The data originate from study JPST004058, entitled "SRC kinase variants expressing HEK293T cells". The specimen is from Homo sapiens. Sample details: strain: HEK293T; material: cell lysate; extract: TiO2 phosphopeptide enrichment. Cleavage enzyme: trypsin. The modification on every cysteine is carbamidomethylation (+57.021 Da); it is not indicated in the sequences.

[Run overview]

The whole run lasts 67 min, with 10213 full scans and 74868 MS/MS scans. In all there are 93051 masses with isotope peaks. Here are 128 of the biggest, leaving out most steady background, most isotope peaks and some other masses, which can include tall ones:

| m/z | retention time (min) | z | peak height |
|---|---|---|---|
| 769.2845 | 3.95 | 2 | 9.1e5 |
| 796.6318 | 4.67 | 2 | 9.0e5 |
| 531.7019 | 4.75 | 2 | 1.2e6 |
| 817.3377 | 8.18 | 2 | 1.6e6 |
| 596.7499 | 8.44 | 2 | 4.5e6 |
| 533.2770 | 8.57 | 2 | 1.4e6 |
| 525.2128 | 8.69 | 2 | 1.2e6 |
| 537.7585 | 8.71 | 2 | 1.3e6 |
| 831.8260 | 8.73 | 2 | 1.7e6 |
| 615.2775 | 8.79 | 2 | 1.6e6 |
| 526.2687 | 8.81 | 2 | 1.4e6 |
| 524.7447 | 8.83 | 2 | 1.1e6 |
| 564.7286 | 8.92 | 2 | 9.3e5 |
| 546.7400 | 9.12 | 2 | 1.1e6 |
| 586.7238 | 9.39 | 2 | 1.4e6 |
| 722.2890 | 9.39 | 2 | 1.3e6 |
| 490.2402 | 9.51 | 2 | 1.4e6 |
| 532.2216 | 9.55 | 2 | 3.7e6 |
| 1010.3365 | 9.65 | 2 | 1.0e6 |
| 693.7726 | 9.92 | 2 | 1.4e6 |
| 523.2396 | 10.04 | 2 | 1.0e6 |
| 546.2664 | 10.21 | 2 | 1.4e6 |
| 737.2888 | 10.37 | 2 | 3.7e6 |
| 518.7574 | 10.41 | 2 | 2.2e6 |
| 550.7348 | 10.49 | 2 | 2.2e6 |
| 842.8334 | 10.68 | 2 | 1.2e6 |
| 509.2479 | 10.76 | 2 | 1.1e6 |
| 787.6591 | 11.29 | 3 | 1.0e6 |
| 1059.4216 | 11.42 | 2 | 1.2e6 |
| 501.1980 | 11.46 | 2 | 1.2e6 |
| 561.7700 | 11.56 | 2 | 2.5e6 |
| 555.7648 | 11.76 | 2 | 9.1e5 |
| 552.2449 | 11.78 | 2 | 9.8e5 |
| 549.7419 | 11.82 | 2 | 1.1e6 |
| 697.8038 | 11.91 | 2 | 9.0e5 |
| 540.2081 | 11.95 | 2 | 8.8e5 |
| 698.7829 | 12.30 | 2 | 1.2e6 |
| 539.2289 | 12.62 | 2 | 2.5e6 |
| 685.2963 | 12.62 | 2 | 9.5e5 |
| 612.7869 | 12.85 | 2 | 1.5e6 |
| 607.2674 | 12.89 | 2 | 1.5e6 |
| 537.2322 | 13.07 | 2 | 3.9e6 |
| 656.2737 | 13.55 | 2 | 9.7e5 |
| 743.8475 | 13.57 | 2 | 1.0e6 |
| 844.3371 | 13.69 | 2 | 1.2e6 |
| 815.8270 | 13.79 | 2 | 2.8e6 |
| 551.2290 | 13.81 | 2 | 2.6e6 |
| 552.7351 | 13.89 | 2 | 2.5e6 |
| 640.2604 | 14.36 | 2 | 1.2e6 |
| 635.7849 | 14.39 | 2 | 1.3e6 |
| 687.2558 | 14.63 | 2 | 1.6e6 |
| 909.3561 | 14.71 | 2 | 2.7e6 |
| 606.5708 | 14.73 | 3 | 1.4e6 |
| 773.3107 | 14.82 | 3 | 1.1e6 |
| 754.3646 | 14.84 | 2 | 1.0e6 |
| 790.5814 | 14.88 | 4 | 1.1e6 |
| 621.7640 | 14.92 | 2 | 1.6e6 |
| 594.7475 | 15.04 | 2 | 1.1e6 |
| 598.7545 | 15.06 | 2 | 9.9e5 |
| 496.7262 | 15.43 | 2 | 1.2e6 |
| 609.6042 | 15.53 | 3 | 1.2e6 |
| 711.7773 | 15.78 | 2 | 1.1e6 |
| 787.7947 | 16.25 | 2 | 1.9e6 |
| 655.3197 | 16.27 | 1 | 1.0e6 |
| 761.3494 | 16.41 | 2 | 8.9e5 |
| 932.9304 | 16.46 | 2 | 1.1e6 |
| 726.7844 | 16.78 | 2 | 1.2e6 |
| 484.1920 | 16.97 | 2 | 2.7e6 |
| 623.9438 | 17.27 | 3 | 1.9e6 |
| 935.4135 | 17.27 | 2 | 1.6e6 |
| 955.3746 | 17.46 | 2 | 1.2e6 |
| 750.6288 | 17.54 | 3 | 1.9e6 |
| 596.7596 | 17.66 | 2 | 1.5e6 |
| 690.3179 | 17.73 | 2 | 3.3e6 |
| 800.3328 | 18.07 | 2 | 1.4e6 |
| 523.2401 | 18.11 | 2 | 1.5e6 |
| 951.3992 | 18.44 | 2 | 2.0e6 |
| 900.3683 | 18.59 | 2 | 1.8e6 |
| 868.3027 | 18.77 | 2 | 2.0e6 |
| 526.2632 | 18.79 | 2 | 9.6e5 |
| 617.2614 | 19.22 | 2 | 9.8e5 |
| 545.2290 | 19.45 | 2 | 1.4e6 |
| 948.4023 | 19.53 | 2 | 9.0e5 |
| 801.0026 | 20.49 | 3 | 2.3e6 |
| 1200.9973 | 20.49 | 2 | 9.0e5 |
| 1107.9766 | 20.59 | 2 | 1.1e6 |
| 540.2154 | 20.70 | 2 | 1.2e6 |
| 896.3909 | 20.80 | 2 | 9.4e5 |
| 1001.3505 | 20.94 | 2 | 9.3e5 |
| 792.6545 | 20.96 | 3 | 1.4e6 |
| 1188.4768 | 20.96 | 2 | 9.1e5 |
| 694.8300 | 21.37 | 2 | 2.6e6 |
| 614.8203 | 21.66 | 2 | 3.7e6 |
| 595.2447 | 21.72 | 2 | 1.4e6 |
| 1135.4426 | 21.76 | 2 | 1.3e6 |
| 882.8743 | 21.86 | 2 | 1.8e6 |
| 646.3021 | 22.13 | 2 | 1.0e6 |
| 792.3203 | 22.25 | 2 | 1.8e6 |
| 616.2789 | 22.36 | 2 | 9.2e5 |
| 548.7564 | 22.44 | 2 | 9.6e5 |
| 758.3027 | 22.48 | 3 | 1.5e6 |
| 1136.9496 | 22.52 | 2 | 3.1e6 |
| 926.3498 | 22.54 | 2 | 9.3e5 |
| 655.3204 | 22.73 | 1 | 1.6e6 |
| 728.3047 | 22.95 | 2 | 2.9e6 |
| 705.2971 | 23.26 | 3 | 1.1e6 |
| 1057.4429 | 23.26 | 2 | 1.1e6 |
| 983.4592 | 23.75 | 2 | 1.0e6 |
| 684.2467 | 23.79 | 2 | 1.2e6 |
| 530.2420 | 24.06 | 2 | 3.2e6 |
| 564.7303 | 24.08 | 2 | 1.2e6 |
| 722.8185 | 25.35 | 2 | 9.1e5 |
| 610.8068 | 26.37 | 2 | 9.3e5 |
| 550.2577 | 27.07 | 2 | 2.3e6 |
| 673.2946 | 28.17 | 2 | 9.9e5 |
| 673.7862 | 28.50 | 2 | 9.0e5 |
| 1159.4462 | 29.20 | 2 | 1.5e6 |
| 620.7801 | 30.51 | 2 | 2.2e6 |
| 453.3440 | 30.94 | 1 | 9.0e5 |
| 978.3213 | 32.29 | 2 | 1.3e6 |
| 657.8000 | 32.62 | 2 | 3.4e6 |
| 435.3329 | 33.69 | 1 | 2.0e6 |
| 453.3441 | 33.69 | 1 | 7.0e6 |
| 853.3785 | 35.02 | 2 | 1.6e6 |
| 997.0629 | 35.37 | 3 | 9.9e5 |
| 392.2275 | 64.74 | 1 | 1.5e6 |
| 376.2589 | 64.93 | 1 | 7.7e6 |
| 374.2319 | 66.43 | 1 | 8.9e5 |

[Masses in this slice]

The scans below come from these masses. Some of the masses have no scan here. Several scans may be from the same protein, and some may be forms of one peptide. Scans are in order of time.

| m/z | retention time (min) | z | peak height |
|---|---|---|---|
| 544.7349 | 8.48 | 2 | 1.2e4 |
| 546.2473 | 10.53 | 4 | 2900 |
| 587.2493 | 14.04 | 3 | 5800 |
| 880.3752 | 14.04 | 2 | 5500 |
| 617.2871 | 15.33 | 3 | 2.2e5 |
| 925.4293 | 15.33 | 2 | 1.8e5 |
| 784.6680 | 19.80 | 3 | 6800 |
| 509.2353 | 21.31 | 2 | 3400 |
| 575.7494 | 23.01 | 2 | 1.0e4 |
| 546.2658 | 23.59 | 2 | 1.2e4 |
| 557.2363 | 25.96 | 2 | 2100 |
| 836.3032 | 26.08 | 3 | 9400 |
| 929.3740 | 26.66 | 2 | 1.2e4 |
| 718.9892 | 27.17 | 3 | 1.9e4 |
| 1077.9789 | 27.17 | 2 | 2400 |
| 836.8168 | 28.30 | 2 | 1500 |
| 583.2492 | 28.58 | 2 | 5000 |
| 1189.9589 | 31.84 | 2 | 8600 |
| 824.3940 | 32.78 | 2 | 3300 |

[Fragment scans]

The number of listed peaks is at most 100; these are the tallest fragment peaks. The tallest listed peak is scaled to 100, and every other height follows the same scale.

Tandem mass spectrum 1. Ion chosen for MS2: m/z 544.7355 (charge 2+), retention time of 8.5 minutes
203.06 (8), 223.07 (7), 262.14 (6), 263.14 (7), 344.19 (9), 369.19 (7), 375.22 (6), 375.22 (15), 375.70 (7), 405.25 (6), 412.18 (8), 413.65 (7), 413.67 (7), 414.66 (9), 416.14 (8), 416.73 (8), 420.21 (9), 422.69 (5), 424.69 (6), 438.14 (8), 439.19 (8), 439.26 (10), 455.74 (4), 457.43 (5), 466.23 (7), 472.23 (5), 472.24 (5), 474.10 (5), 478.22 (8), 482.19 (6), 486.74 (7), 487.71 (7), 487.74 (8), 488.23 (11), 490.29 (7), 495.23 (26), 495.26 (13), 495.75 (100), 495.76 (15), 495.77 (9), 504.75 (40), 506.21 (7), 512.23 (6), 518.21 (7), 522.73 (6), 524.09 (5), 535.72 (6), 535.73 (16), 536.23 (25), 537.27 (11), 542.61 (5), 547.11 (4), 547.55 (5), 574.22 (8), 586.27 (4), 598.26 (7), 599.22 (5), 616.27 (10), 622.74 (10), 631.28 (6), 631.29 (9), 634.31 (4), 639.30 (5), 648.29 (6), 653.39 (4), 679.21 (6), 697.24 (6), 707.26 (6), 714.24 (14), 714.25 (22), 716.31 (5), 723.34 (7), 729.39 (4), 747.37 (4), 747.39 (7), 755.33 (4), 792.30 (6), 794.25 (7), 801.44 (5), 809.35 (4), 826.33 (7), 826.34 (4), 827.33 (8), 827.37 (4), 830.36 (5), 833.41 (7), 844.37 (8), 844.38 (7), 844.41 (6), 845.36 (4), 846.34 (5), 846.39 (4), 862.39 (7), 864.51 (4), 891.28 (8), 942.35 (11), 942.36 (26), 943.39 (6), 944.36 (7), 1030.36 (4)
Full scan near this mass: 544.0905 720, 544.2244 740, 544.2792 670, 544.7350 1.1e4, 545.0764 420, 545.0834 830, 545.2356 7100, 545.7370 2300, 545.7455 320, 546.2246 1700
Best candidate: SRS[Phospho]TSDLDK, 0.35 or S[Phospho]RSTSDLDK, 0.35 or SRST[Phospho]SDLDK, 0.15 or SRSTS[Phospho]DLDK, 0.10
Assigned peaks (top candidate):
mz,ion
262.14,y2
375.22,y3
599.22,b5
714.25,b6
827.33,b7
942.36,b8
472.24,y4-H2O
747.37,y7-H3PO4
414.66,y7-NH3(2+)
616.27,b6-H3PO4
844.38,b8-H3PO4
422.69,b8-H3PO4(2+)
495.75,precursor-H3PO4(2+)
535.73,precursor-H2O(2+)
536.23,precursor-NH3(2+)

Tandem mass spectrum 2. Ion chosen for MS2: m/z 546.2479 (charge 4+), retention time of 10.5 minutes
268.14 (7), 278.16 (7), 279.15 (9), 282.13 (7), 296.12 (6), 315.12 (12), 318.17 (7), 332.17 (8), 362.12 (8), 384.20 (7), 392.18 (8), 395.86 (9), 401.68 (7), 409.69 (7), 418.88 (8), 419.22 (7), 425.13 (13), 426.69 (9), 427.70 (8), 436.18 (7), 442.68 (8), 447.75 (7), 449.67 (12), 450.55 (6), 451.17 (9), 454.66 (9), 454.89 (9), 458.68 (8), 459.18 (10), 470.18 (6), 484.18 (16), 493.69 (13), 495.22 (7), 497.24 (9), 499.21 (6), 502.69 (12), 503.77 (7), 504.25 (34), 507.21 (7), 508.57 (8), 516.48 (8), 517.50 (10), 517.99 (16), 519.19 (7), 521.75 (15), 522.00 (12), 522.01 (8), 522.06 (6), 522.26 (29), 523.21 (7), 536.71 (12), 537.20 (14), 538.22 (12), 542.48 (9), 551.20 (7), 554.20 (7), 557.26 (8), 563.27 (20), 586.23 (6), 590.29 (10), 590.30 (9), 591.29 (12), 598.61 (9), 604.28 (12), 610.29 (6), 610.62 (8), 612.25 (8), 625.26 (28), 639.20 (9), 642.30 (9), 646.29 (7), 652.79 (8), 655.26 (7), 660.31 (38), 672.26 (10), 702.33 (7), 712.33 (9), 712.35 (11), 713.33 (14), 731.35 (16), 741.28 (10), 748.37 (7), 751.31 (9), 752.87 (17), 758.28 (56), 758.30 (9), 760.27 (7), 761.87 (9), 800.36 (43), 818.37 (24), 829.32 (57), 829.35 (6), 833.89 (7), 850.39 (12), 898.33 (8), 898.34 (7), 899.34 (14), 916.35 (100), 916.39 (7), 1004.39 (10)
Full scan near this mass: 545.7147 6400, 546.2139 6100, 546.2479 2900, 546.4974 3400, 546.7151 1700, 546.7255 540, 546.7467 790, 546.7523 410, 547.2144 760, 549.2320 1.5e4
Best candidate: DRPGHVSQKY[Phospho]SQEGNSGQK, 0.55
Assigned peaks:
mz,ion
419.22,y4
590.29,y6
563.27,b5
282.13,b5(2+)
731.35,b7-H2O
521.75,precursor-H3PO4(4+)
522.00,precursor-H3PO4(4+) iso1

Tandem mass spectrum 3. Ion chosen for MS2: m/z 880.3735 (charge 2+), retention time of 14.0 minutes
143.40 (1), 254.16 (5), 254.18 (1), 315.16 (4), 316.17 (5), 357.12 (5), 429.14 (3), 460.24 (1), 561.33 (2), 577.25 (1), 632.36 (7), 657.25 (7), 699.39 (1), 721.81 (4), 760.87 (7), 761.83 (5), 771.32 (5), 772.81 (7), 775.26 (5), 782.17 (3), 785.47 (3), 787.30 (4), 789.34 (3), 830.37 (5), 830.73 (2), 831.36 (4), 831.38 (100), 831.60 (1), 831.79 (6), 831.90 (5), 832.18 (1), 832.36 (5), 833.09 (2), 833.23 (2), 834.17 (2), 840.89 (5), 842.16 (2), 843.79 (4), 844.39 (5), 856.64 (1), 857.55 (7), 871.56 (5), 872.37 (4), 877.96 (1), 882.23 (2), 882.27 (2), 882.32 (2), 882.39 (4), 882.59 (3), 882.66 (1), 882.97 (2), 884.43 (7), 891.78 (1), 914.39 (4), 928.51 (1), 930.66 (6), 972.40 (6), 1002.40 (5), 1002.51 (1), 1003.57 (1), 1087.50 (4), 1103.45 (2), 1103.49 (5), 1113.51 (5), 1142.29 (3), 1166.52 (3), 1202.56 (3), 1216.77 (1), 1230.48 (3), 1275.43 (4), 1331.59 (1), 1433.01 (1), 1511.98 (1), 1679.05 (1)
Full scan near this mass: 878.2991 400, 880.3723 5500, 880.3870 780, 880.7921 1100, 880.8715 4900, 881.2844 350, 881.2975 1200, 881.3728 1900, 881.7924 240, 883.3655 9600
Best candidate: SQVSEEEGKEVES[Phospho]DK, 0.99
Assigned peaks:
mz,ion
429.14,y3
657.25,y5
914.39,y7
772.81,y13(2+)
315.16,b3
789.34,b7
1103.49,b10
1202.56,b11
1331.59,b12
771.32,b7-H2O
831.38,precursor-H3PO4(2+)

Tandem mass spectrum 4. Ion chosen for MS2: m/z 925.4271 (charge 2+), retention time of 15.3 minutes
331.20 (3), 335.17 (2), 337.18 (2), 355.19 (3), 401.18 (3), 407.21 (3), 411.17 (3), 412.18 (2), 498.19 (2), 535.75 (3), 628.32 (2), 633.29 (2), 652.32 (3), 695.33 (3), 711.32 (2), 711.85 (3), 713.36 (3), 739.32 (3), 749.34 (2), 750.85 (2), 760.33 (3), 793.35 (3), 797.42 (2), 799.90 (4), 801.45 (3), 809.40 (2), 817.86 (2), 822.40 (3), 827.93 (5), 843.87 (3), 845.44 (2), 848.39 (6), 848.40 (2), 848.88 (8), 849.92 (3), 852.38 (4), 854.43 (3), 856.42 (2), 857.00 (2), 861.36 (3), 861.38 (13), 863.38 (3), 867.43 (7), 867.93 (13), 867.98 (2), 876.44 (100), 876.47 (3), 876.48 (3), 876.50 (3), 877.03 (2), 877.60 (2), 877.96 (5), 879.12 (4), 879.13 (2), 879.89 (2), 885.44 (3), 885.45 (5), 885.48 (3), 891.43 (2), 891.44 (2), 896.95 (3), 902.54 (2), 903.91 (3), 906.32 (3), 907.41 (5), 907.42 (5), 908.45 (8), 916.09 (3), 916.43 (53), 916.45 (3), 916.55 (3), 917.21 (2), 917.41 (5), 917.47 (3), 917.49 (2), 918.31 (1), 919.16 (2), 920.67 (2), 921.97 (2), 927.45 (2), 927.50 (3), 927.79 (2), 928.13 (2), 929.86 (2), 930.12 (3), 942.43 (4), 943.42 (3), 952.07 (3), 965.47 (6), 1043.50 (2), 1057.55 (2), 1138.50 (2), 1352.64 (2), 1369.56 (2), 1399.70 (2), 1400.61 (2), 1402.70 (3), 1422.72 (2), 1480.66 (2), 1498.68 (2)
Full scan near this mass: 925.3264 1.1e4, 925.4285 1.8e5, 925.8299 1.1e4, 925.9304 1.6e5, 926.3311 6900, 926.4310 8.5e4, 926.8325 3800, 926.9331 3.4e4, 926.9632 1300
Best candidate: PGPTPSGTNVGSSGRS[Phospho]PSK, 0.95
Assigned peaks:
mz,ion
331.20,y3
498.19,y4
711.32,y6
1400.61,y14
749.34,y15(2+)
848.39,y17(2+)
695.33,b8
908.45,b10
965.47,b11
1352.64,b15
760.33,b16(2+)
852.38,b18(2+)
1057.55,y11-H3PO4
1138.50,y11-NH3
1399.70,y15-H3PO4
1480.66,y15-NH3
827.93,y18-H3PO4(2+)
335.17,b4-H2O
891.43,b10-NH3
843.87,b18-NH3(2+)
876.44,precursor-H3PO4(2+)
916.43,precursor-H2O(2+)
848.88,y17(2+) iso1

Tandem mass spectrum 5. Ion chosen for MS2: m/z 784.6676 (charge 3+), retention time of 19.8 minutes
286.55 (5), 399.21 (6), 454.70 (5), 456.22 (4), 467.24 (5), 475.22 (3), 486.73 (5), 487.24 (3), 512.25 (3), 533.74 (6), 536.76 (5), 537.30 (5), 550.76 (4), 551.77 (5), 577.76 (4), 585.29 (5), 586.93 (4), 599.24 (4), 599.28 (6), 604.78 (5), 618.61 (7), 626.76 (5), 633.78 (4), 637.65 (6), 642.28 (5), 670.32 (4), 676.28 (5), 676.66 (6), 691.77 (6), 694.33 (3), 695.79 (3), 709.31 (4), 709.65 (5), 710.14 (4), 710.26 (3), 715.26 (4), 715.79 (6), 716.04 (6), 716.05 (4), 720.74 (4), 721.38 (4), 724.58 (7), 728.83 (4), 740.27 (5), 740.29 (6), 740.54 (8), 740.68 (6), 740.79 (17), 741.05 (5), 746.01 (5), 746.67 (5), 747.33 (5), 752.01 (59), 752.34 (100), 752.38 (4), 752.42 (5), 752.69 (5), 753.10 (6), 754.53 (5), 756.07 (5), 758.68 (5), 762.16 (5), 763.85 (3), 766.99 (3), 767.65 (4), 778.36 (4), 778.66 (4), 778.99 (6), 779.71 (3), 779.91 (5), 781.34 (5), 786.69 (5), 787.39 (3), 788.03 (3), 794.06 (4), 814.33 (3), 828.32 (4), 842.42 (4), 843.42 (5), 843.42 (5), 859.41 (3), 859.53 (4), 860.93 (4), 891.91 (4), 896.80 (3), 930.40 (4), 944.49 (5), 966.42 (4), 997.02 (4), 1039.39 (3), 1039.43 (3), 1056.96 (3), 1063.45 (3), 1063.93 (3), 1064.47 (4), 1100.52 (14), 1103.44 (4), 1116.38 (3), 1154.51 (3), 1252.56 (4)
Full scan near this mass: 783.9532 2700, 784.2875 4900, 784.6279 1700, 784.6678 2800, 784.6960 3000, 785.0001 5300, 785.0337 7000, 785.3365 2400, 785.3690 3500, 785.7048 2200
Best candidate: ARPMEGSLEEPQETSHS[Phospho]GSDK, 0.45 or ARPMEGSLEEPQETSHSGS[Phospho]DK, 0.30 or ARPMEGSLEEPQETS[Phospho]HSGSDK, 0.10
Assigned peaks (top candidate):
mz,ion
710.26,y6
626.76,y11(2+)
585.29,b5
842.42,b8
1100.52,b10
550.76,b10(2+)
599.28,b11(2+)
778.36,b14(2+)
1103.44,b20(2+)
475.22,y5-H3PO4
1154.51,y11-H3PO4
577.76,y11-H3PO4(2+)
642.28,y12-H3PO4(2+)
752.01,precursor-H3PO4(3+)
778.66,precursor-H2O(3+)
778.99,precursor-NH3(3+)
752.34,precursor-H3PO4(3+) iso1

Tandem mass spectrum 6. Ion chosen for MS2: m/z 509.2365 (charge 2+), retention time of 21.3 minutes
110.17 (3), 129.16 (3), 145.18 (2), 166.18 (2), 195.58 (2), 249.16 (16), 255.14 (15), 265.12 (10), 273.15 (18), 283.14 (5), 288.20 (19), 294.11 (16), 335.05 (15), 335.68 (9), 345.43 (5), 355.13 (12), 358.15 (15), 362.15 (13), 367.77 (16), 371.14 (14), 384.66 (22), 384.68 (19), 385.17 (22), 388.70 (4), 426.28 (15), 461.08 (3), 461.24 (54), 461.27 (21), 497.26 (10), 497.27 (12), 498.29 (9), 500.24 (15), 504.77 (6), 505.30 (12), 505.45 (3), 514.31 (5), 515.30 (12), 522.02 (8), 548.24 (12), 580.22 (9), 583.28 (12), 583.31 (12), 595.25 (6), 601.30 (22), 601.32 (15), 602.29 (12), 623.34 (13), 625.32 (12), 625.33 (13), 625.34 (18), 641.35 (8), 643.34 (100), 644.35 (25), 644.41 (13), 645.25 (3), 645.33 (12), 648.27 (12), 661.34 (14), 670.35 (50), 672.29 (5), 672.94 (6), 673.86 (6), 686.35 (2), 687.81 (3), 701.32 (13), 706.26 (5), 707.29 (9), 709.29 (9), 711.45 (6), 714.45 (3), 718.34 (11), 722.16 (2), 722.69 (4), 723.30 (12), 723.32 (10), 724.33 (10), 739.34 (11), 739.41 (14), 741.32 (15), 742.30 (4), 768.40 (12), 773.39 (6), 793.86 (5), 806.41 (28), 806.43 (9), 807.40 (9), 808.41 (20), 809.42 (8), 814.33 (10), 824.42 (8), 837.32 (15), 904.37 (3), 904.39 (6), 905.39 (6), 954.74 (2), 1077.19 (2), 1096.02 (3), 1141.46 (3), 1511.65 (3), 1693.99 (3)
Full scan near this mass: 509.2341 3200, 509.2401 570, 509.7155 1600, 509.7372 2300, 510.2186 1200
Best candidate: LYEQLS[Phospho]GK, 0.99
Assigned peaks:
mz,ion
371.14,y3
741.32,y6
904.39,y7
814.33,b6
273.15,y3-H3PO4
514.31,y5-H3PO4
595.25,y5-NH3
643.34,y6-H3PO4
723.30,y6-H2O
362.15,y6-H2O(2+)
806.41,y7-H3PO4
773.39,b7-H3PO4
249.16,a2
500.24,precursor-H2O(2+)
905.39,y7 iso1

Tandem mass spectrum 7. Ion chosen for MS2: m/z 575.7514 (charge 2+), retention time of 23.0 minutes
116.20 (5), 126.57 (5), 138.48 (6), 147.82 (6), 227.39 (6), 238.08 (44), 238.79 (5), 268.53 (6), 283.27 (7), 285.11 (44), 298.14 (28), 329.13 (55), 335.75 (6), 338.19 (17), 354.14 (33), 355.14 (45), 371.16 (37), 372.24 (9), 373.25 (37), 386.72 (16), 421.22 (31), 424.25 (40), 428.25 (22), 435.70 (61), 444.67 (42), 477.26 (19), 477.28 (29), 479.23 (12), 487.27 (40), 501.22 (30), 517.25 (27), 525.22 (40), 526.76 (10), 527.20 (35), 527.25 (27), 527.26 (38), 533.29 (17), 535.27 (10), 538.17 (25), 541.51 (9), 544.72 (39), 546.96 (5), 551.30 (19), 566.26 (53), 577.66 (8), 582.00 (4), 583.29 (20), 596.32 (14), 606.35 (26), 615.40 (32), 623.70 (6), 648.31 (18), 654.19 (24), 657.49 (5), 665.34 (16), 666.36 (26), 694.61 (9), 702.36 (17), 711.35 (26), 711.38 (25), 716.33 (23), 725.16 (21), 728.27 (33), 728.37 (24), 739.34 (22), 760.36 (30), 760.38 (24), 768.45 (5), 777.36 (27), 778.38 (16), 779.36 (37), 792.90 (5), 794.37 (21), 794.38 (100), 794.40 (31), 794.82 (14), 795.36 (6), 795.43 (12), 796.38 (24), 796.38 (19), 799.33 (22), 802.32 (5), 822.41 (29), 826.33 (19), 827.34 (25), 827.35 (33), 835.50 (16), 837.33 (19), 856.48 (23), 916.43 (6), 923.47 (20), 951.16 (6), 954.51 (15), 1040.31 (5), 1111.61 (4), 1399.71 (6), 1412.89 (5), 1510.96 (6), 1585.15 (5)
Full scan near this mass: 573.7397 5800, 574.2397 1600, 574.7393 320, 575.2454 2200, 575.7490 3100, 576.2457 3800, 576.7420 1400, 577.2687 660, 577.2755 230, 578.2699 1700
Best candidate: Y[Phospho]LENQTFR, 0.90
Assigned peaks:
mz,ion
551.30,y4
665.34,y5
794.38,y6
728.27,b5
533.29,y4-H2O
648.31,y5-NH3
777.36,y6-NH3
329.13,a2
526.76,precursor-H3PO4(2+)

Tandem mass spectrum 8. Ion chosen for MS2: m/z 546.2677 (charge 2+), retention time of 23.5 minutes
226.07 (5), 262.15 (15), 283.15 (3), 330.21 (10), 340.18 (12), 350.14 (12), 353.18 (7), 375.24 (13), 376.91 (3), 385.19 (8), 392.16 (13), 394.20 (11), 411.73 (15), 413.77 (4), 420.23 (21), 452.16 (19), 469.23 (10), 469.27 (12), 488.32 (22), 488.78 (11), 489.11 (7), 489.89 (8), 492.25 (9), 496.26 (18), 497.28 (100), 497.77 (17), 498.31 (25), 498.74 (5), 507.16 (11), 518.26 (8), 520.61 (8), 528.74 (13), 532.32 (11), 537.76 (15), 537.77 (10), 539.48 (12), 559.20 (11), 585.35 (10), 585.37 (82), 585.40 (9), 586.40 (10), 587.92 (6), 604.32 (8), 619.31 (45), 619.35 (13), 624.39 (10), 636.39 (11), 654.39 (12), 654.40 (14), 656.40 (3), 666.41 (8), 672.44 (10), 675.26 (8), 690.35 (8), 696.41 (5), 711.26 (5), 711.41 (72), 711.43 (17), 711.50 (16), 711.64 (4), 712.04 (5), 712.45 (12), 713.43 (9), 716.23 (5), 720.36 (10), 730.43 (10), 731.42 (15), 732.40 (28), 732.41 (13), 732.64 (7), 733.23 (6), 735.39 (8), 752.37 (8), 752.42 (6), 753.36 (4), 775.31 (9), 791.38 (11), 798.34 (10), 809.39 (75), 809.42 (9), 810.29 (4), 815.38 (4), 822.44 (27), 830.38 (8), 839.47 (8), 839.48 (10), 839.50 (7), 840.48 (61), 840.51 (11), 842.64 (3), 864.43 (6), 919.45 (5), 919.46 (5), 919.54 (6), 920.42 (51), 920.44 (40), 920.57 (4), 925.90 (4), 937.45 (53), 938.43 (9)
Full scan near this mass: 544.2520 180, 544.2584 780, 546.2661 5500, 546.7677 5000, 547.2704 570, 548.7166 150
Best candidate: GPQGS[Phospho]PLLSR, 0.99
Assigned peaks:
mz,ion
262.15,y2
375.24,y3
488.32,y4
585.37,y5
752.37,y6
809.39,y7
937.45,y8
469.23,y8(2+)
507.16,b5
830.38,b8
654.40,y6-H3PO4
711.41,y7-H3PO4
791.38,y7-H2O
839.48,y8-H3PO4
920.42,y8-NH3
420.23,y8-H3PO4(2+)
619.31,b7-H3PO4
732.41,b8-H3PO4
497.28,precursor-H3PO4(2+)
537.76,precursor-NH3(2+)

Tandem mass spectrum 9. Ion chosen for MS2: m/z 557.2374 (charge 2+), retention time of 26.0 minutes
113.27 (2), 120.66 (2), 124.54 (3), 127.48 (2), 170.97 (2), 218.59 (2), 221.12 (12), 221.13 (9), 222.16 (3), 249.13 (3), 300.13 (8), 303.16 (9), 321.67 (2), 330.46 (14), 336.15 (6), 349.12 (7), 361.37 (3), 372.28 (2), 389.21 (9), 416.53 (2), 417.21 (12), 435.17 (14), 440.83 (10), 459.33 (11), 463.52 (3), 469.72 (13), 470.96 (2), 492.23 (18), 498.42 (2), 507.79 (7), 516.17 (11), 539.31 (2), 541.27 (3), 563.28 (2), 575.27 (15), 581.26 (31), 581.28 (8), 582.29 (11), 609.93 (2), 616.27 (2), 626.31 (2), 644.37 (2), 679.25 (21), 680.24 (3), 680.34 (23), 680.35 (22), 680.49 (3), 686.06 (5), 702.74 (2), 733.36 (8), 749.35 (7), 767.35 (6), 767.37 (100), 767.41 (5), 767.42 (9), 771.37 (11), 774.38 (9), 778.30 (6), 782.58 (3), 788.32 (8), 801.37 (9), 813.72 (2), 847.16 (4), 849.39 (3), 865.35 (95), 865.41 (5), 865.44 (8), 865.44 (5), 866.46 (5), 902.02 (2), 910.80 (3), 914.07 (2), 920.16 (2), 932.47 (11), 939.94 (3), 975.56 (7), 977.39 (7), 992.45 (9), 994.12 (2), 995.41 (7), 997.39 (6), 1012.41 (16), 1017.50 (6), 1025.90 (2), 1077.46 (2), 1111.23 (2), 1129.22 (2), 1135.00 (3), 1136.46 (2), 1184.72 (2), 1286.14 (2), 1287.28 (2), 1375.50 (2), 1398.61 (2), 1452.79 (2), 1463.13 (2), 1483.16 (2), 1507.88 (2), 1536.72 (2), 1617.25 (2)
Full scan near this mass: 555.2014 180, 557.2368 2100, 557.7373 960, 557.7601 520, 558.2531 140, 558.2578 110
Best candidate: TFSVYSSS[Phospho]R, 0.35 or TFSVYSS[Phospho]SR, 0.35 or TFSVYS[Phospho]SSR, 0.30
Assigned peaks (top candidate):
mz,ion
516.17,y4
679.25,y5
778.30,y6
865.35,y7
1012.41,y8
249.13,b2
336.15,b3
581.26,y5-H3PO4
680.34,y6-H3PO4
767.37,y7-H3PO4
417.21,b4-H2O
221.13,a2

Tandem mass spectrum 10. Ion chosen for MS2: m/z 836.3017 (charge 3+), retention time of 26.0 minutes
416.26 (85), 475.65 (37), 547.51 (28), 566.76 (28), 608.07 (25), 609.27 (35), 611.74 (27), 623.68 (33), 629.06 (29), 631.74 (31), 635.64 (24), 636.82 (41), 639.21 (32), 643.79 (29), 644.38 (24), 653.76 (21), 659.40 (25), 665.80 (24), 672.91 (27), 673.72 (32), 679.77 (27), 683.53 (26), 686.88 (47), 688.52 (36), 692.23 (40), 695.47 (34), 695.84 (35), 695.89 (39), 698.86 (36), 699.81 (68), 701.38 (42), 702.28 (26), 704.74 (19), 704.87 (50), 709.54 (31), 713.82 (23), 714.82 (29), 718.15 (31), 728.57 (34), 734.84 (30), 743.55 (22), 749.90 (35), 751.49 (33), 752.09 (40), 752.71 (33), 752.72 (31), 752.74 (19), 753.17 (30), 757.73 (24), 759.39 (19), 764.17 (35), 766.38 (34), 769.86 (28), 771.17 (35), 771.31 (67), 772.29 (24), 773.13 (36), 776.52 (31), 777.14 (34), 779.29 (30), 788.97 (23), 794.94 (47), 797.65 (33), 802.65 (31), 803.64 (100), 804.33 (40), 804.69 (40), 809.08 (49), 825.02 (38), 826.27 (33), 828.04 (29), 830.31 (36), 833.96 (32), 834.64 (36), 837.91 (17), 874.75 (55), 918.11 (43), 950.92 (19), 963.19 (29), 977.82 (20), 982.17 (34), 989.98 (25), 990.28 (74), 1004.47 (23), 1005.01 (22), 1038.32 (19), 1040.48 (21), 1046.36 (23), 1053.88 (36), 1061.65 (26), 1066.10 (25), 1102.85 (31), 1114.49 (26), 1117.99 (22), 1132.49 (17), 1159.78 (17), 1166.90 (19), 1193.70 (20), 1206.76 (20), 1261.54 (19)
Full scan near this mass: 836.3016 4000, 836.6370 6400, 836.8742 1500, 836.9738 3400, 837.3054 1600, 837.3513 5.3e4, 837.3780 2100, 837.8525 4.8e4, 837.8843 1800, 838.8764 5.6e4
Best candidate: RKTS[Phospho]S[Phospho]DDES[Phospho]EEDEDDLLQR, 0.55 or RKT[Phospho]SS[Phospho]DDES[Phospho]EEDEDDLLQR, 0.20 or RKT[Phospho]S[Phospho]SDDES[Phospho]EEDEDDLLQR, 0.15
Assigned peaks (top candidate):
mz,ion
416.26,y3
644.38,y5
759.39,y6
1132.49,y9
566.76,y9(2+)
1261.54,y10
977.82,y15(2+)
475.65,b7(2+)
623.68,b9(2+)
752.71,b11(2+)
874.75,b13(2+)
1102.85,b17(2+)
1166.90,b18(2+)
1114.49,y9-H2O
665.80,y11-H3PO4(2+)
639.21,b10-H3PO4(2+)
1053.88,b17-H3PO4(2+)
803.64,precursor-H3PO4(3+)
830.31,precursor-H2O(3+)

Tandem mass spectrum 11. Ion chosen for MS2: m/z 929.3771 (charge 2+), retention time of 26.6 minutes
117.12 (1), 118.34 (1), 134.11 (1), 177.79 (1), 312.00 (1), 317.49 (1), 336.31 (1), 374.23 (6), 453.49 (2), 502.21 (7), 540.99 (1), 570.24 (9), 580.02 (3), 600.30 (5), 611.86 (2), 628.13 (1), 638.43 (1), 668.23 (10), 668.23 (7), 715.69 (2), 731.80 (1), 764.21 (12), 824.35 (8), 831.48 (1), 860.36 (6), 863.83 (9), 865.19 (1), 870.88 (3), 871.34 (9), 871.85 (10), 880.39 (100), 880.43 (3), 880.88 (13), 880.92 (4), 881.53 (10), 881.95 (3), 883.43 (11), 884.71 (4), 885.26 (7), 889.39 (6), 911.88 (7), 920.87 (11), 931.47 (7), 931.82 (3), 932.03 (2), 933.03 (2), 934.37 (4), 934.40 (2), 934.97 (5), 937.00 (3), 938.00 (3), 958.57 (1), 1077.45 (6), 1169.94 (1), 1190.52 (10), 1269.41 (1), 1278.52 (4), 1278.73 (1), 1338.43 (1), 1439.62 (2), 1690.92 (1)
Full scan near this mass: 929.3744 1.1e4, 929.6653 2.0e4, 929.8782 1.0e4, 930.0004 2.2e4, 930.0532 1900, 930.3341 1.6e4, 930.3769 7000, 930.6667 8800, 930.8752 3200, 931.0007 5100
Best candidate: unidentified

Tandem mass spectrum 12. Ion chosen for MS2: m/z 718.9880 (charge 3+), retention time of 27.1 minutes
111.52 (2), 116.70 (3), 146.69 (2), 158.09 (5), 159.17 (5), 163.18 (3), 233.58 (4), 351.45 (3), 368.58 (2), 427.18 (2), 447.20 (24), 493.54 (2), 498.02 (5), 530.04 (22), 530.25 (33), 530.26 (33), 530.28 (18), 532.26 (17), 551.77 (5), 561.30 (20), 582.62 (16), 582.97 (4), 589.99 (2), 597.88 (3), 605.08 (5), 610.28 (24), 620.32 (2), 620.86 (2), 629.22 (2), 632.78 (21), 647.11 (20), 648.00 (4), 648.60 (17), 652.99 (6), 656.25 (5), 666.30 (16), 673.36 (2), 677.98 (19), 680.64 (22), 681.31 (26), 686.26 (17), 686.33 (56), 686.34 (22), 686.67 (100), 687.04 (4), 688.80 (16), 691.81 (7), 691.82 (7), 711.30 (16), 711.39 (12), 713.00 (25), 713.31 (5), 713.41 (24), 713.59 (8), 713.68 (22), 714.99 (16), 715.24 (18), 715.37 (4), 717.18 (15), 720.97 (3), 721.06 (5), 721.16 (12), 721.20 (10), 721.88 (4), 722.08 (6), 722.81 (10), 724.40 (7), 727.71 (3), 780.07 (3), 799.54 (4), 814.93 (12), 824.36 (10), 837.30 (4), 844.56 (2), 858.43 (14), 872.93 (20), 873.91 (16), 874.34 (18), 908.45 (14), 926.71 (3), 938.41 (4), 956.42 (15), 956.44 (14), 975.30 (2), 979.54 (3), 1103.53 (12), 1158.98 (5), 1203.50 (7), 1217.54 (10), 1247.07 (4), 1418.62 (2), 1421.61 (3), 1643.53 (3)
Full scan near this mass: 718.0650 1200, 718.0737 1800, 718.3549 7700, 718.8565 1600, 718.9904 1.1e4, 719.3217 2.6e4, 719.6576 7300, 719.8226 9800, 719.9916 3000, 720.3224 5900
Best candidate: DKS[Phospho]PVREPIDNLT[Phospho]PEER, 0.90
Assigned peaks:
mz,ion
530.26,y4
824.36,y6
938.41,y7
872.93,y14(2+)
956.42,y15(2+)
551.77,b9(2+)
686.33,precursor-H3PO4(3+)
713.00,precursor-H2O(3+)
713.31,precursor-NH3(3+)
686.67,precursor-H3PO4(3+) iso1

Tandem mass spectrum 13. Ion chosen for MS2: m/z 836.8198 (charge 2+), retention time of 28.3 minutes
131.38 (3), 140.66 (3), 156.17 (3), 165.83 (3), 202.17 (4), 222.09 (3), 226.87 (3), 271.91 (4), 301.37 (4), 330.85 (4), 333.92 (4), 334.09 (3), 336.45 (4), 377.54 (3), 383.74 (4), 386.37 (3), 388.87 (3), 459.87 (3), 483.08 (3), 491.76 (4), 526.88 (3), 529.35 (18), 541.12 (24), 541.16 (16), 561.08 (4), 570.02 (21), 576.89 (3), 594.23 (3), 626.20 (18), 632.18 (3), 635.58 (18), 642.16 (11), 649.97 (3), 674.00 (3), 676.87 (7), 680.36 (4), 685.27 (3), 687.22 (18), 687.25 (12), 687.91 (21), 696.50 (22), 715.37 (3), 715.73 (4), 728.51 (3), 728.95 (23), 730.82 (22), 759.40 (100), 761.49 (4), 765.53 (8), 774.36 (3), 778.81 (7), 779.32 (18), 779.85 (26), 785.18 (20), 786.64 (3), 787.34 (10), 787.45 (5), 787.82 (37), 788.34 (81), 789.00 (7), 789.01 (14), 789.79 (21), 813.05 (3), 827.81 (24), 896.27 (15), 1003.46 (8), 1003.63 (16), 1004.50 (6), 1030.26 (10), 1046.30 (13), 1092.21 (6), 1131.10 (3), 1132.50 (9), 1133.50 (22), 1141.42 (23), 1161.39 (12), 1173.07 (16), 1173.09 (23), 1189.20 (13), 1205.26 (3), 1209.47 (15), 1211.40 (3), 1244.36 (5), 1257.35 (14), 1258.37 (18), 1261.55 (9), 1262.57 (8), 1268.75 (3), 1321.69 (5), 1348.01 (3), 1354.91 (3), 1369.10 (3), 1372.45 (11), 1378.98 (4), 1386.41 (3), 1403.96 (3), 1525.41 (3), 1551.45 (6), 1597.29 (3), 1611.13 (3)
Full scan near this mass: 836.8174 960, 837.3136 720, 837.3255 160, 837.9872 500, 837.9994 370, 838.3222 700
Best candidate: DES[Phospho]EEDEDDLLQR, 0.95
Assigned peaks:
mz,ion
529.35,y4
759.40,y6
1003.46,y8
1132.50,y9
1261.55,y10
541.12,b4
785.18,b6
1257.35,b10
687.22,b6-H3PO4
1046.30,b9-H3PO4
787.82,precursor-H3PO4(2+)
827.81,precursor-H2O(2+)

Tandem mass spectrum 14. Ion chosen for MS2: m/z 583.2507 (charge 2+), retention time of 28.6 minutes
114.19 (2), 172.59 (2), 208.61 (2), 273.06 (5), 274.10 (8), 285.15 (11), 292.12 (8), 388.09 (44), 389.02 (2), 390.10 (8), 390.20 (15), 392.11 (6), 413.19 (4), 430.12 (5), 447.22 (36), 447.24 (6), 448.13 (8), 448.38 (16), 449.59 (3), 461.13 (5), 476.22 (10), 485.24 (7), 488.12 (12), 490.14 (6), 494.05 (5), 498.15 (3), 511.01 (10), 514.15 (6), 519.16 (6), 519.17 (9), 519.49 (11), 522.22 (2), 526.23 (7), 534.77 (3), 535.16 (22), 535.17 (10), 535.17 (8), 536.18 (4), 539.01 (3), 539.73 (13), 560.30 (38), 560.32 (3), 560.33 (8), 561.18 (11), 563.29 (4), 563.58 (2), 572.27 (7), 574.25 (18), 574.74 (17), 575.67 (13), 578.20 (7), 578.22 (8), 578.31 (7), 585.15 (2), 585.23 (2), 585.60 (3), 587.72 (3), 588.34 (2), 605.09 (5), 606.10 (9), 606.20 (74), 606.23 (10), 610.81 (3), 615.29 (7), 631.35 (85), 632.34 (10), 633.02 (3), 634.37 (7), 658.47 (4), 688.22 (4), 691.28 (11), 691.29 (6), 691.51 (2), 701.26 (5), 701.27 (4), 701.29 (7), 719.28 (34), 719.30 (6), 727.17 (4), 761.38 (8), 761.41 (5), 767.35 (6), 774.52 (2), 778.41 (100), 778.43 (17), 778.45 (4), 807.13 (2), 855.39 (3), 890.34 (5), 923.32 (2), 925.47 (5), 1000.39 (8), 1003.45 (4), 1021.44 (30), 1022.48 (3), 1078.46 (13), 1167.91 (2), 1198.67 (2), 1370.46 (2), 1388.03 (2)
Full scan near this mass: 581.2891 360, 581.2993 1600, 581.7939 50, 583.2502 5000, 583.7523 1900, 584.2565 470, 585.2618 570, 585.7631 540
Best candidate: SGY[Phospho]FALGNEK, 0.99
Assigned peaks:
mz,ion
390.20,y3
447.22,y4
560.30,y5
631.35,y6
778.41,y7
1021.44,y8
1078.46,y9
539.73,y9(2+)
388.09,b3
535.16,b4
606.20,b5
719.28,b6
890.34,b8
761.38,y7-NH3
701.27,b6-H2O
578.20,a5
691.28,a6
574.25,precursor-H2O(2+)
574.74,precursor-NH3(2+)
285.15,int(LGN)
448.13,int(GY[Phospho]F)
519.16,int(GY[Phospho]FA)

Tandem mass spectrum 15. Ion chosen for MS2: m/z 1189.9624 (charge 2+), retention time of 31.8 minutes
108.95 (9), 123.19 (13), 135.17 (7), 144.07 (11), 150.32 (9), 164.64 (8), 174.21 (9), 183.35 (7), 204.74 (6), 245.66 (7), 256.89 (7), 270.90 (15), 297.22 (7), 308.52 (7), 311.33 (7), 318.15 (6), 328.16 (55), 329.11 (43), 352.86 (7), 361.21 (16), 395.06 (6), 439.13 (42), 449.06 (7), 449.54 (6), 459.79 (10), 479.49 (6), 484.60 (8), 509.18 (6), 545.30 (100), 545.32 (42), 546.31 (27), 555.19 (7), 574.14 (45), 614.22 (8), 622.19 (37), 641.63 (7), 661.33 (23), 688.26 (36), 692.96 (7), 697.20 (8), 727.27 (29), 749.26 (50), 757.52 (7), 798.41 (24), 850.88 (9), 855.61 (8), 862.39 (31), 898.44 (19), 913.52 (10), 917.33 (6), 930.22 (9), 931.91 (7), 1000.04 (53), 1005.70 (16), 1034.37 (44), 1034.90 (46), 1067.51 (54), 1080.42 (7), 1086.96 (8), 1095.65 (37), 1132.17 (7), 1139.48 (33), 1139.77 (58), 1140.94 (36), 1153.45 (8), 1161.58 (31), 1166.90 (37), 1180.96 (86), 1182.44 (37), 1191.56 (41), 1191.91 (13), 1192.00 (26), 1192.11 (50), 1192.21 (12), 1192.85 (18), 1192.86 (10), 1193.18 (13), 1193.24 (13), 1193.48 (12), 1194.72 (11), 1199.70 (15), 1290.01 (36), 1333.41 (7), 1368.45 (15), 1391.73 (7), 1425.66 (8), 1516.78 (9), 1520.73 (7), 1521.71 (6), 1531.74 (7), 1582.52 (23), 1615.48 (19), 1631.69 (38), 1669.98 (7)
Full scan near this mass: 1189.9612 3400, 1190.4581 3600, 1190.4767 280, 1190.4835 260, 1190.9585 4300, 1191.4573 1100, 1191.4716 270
Best candidate: FYCDYCDTY[Phospho]LTHDSPSVR, 0.70 or FYCDY[Phospho]CDTYLTHDSPSVR, 0.15
Assigned peaks (top candidate):
mz,ion
545.30,y5
898.44,y8
1034.90,y16(2+)
749.26,b5
1582.52,b11
1180.96,precursor-H2O(2+)

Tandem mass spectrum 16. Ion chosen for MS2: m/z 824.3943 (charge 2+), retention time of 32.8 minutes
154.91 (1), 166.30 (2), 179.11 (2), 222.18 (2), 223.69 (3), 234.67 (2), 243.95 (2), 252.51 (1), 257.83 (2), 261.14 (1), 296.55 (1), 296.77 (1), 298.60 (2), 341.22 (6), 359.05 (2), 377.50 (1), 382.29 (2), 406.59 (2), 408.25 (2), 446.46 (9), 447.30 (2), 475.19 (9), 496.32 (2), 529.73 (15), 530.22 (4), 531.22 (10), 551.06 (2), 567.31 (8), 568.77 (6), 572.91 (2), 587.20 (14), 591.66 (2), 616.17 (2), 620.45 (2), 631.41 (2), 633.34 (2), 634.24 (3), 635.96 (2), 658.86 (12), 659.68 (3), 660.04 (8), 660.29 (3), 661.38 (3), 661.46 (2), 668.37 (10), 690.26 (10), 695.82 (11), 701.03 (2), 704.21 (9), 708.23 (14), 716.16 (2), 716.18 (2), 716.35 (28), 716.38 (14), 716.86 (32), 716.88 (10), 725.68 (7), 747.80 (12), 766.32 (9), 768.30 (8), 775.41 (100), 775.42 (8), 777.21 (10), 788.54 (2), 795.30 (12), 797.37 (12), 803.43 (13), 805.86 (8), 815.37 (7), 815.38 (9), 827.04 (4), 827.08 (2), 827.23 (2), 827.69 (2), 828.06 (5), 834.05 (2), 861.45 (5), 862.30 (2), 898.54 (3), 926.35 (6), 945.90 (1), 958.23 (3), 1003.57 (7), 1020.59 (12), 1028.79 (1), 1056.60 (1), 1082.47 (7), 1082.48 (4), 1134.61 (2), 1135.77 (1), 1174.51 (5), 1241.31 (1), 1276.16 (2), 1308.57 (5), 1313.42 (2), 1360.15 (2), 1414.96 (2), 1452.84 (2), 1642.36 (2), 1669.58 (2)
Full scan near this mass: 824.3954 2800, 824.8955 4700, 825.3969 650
Best candidate: no reliable match

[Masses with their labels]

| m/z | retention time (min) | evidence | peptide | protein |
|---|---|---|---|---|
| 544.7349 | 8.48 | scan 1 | SRS[Phospho]TSDLDK (site uncertain) | CEP192 |
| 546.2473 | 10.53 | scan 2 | DRPGHVSQKY[Phospho]SQEGNSGQK (uncertain) | RBM12B, if the peptide is right |
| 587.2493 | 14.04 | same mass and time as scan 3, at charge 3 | SQVSEEEGKEVES[Phospho]DK | EPB41 |
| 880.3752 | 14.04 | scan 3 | SQVSEEEGKEVES[Phospho]DK | EPB41 |
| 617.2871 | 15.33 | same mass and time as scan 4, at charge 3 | PGPTPSGTNVGSSGRS[Phospho]PSK | SEC61B |
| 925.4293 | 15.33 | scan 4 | PGPTPSGTNVGSSGRS[Phospho]PSK | SEC61B |
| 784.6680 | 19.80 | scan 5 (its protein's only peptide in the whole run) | ARPMEGSLEEPQETSHS[Phospho]GSDK (site uncertain) | UPF3A (rests on one peptide) |
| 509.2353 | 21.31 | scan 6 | LYEQLS[Phospho]GK | PEBP1 |
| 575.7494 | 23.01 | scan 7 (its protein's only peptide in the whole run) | Y[Phospho]LENQTFR | KIF2A (rests on one peptide) |
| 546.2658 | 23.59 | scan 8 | GPQGS[Phospho]PLLSR | CEP192 |
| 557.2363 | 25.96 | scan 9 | TFSVYSSS[Phospho]R (site uncertain) | VPS51 |
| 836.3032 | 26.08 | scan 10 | RKTS[Phospho]S[Phospho]DDES[Phospho]EEDEDDLLQR (site uncertain) | UTP18 |
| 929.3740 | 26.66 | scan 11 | no label | - |
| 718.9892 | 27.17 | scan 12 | DKS[Phospho]PVREPIDNLT[Phospho]PEER | RBM39 |
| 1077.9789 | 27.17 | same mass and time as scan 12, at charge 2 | DKS[Phospho]PVREPIDNLT[Phospho]PEER | RBM39 |
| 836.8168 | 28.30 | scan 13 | DES[Phospho]EEDEDDLLQR | UTP18 |
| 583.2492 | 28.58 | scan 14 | SGY[Phospho]FALGNEK | UTP18 |
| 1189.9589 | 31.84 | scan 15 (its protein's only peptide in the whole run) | FYCDYCDTY[Phospho]LTHDSPSVR (site uncertain) | SNRPC (rests on one peptide) |
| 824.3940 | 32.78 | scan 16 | no label | - |

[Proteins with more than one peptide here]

- Scans 1 and 8: 2 peptides of Centrosomal protein of 192 kDa (CEP192, Q8TEP8). These scans cover residues 563-571 and 2106-2115 of its 2537 residues.
- Scans 10, 13 and 14: 3 peptides of U3 small nucleolar RNA-associated protein 18 homolog (UTP18, Q9Y5J1). These scans cover residues 202-220 and 533-542 of its 556 residues.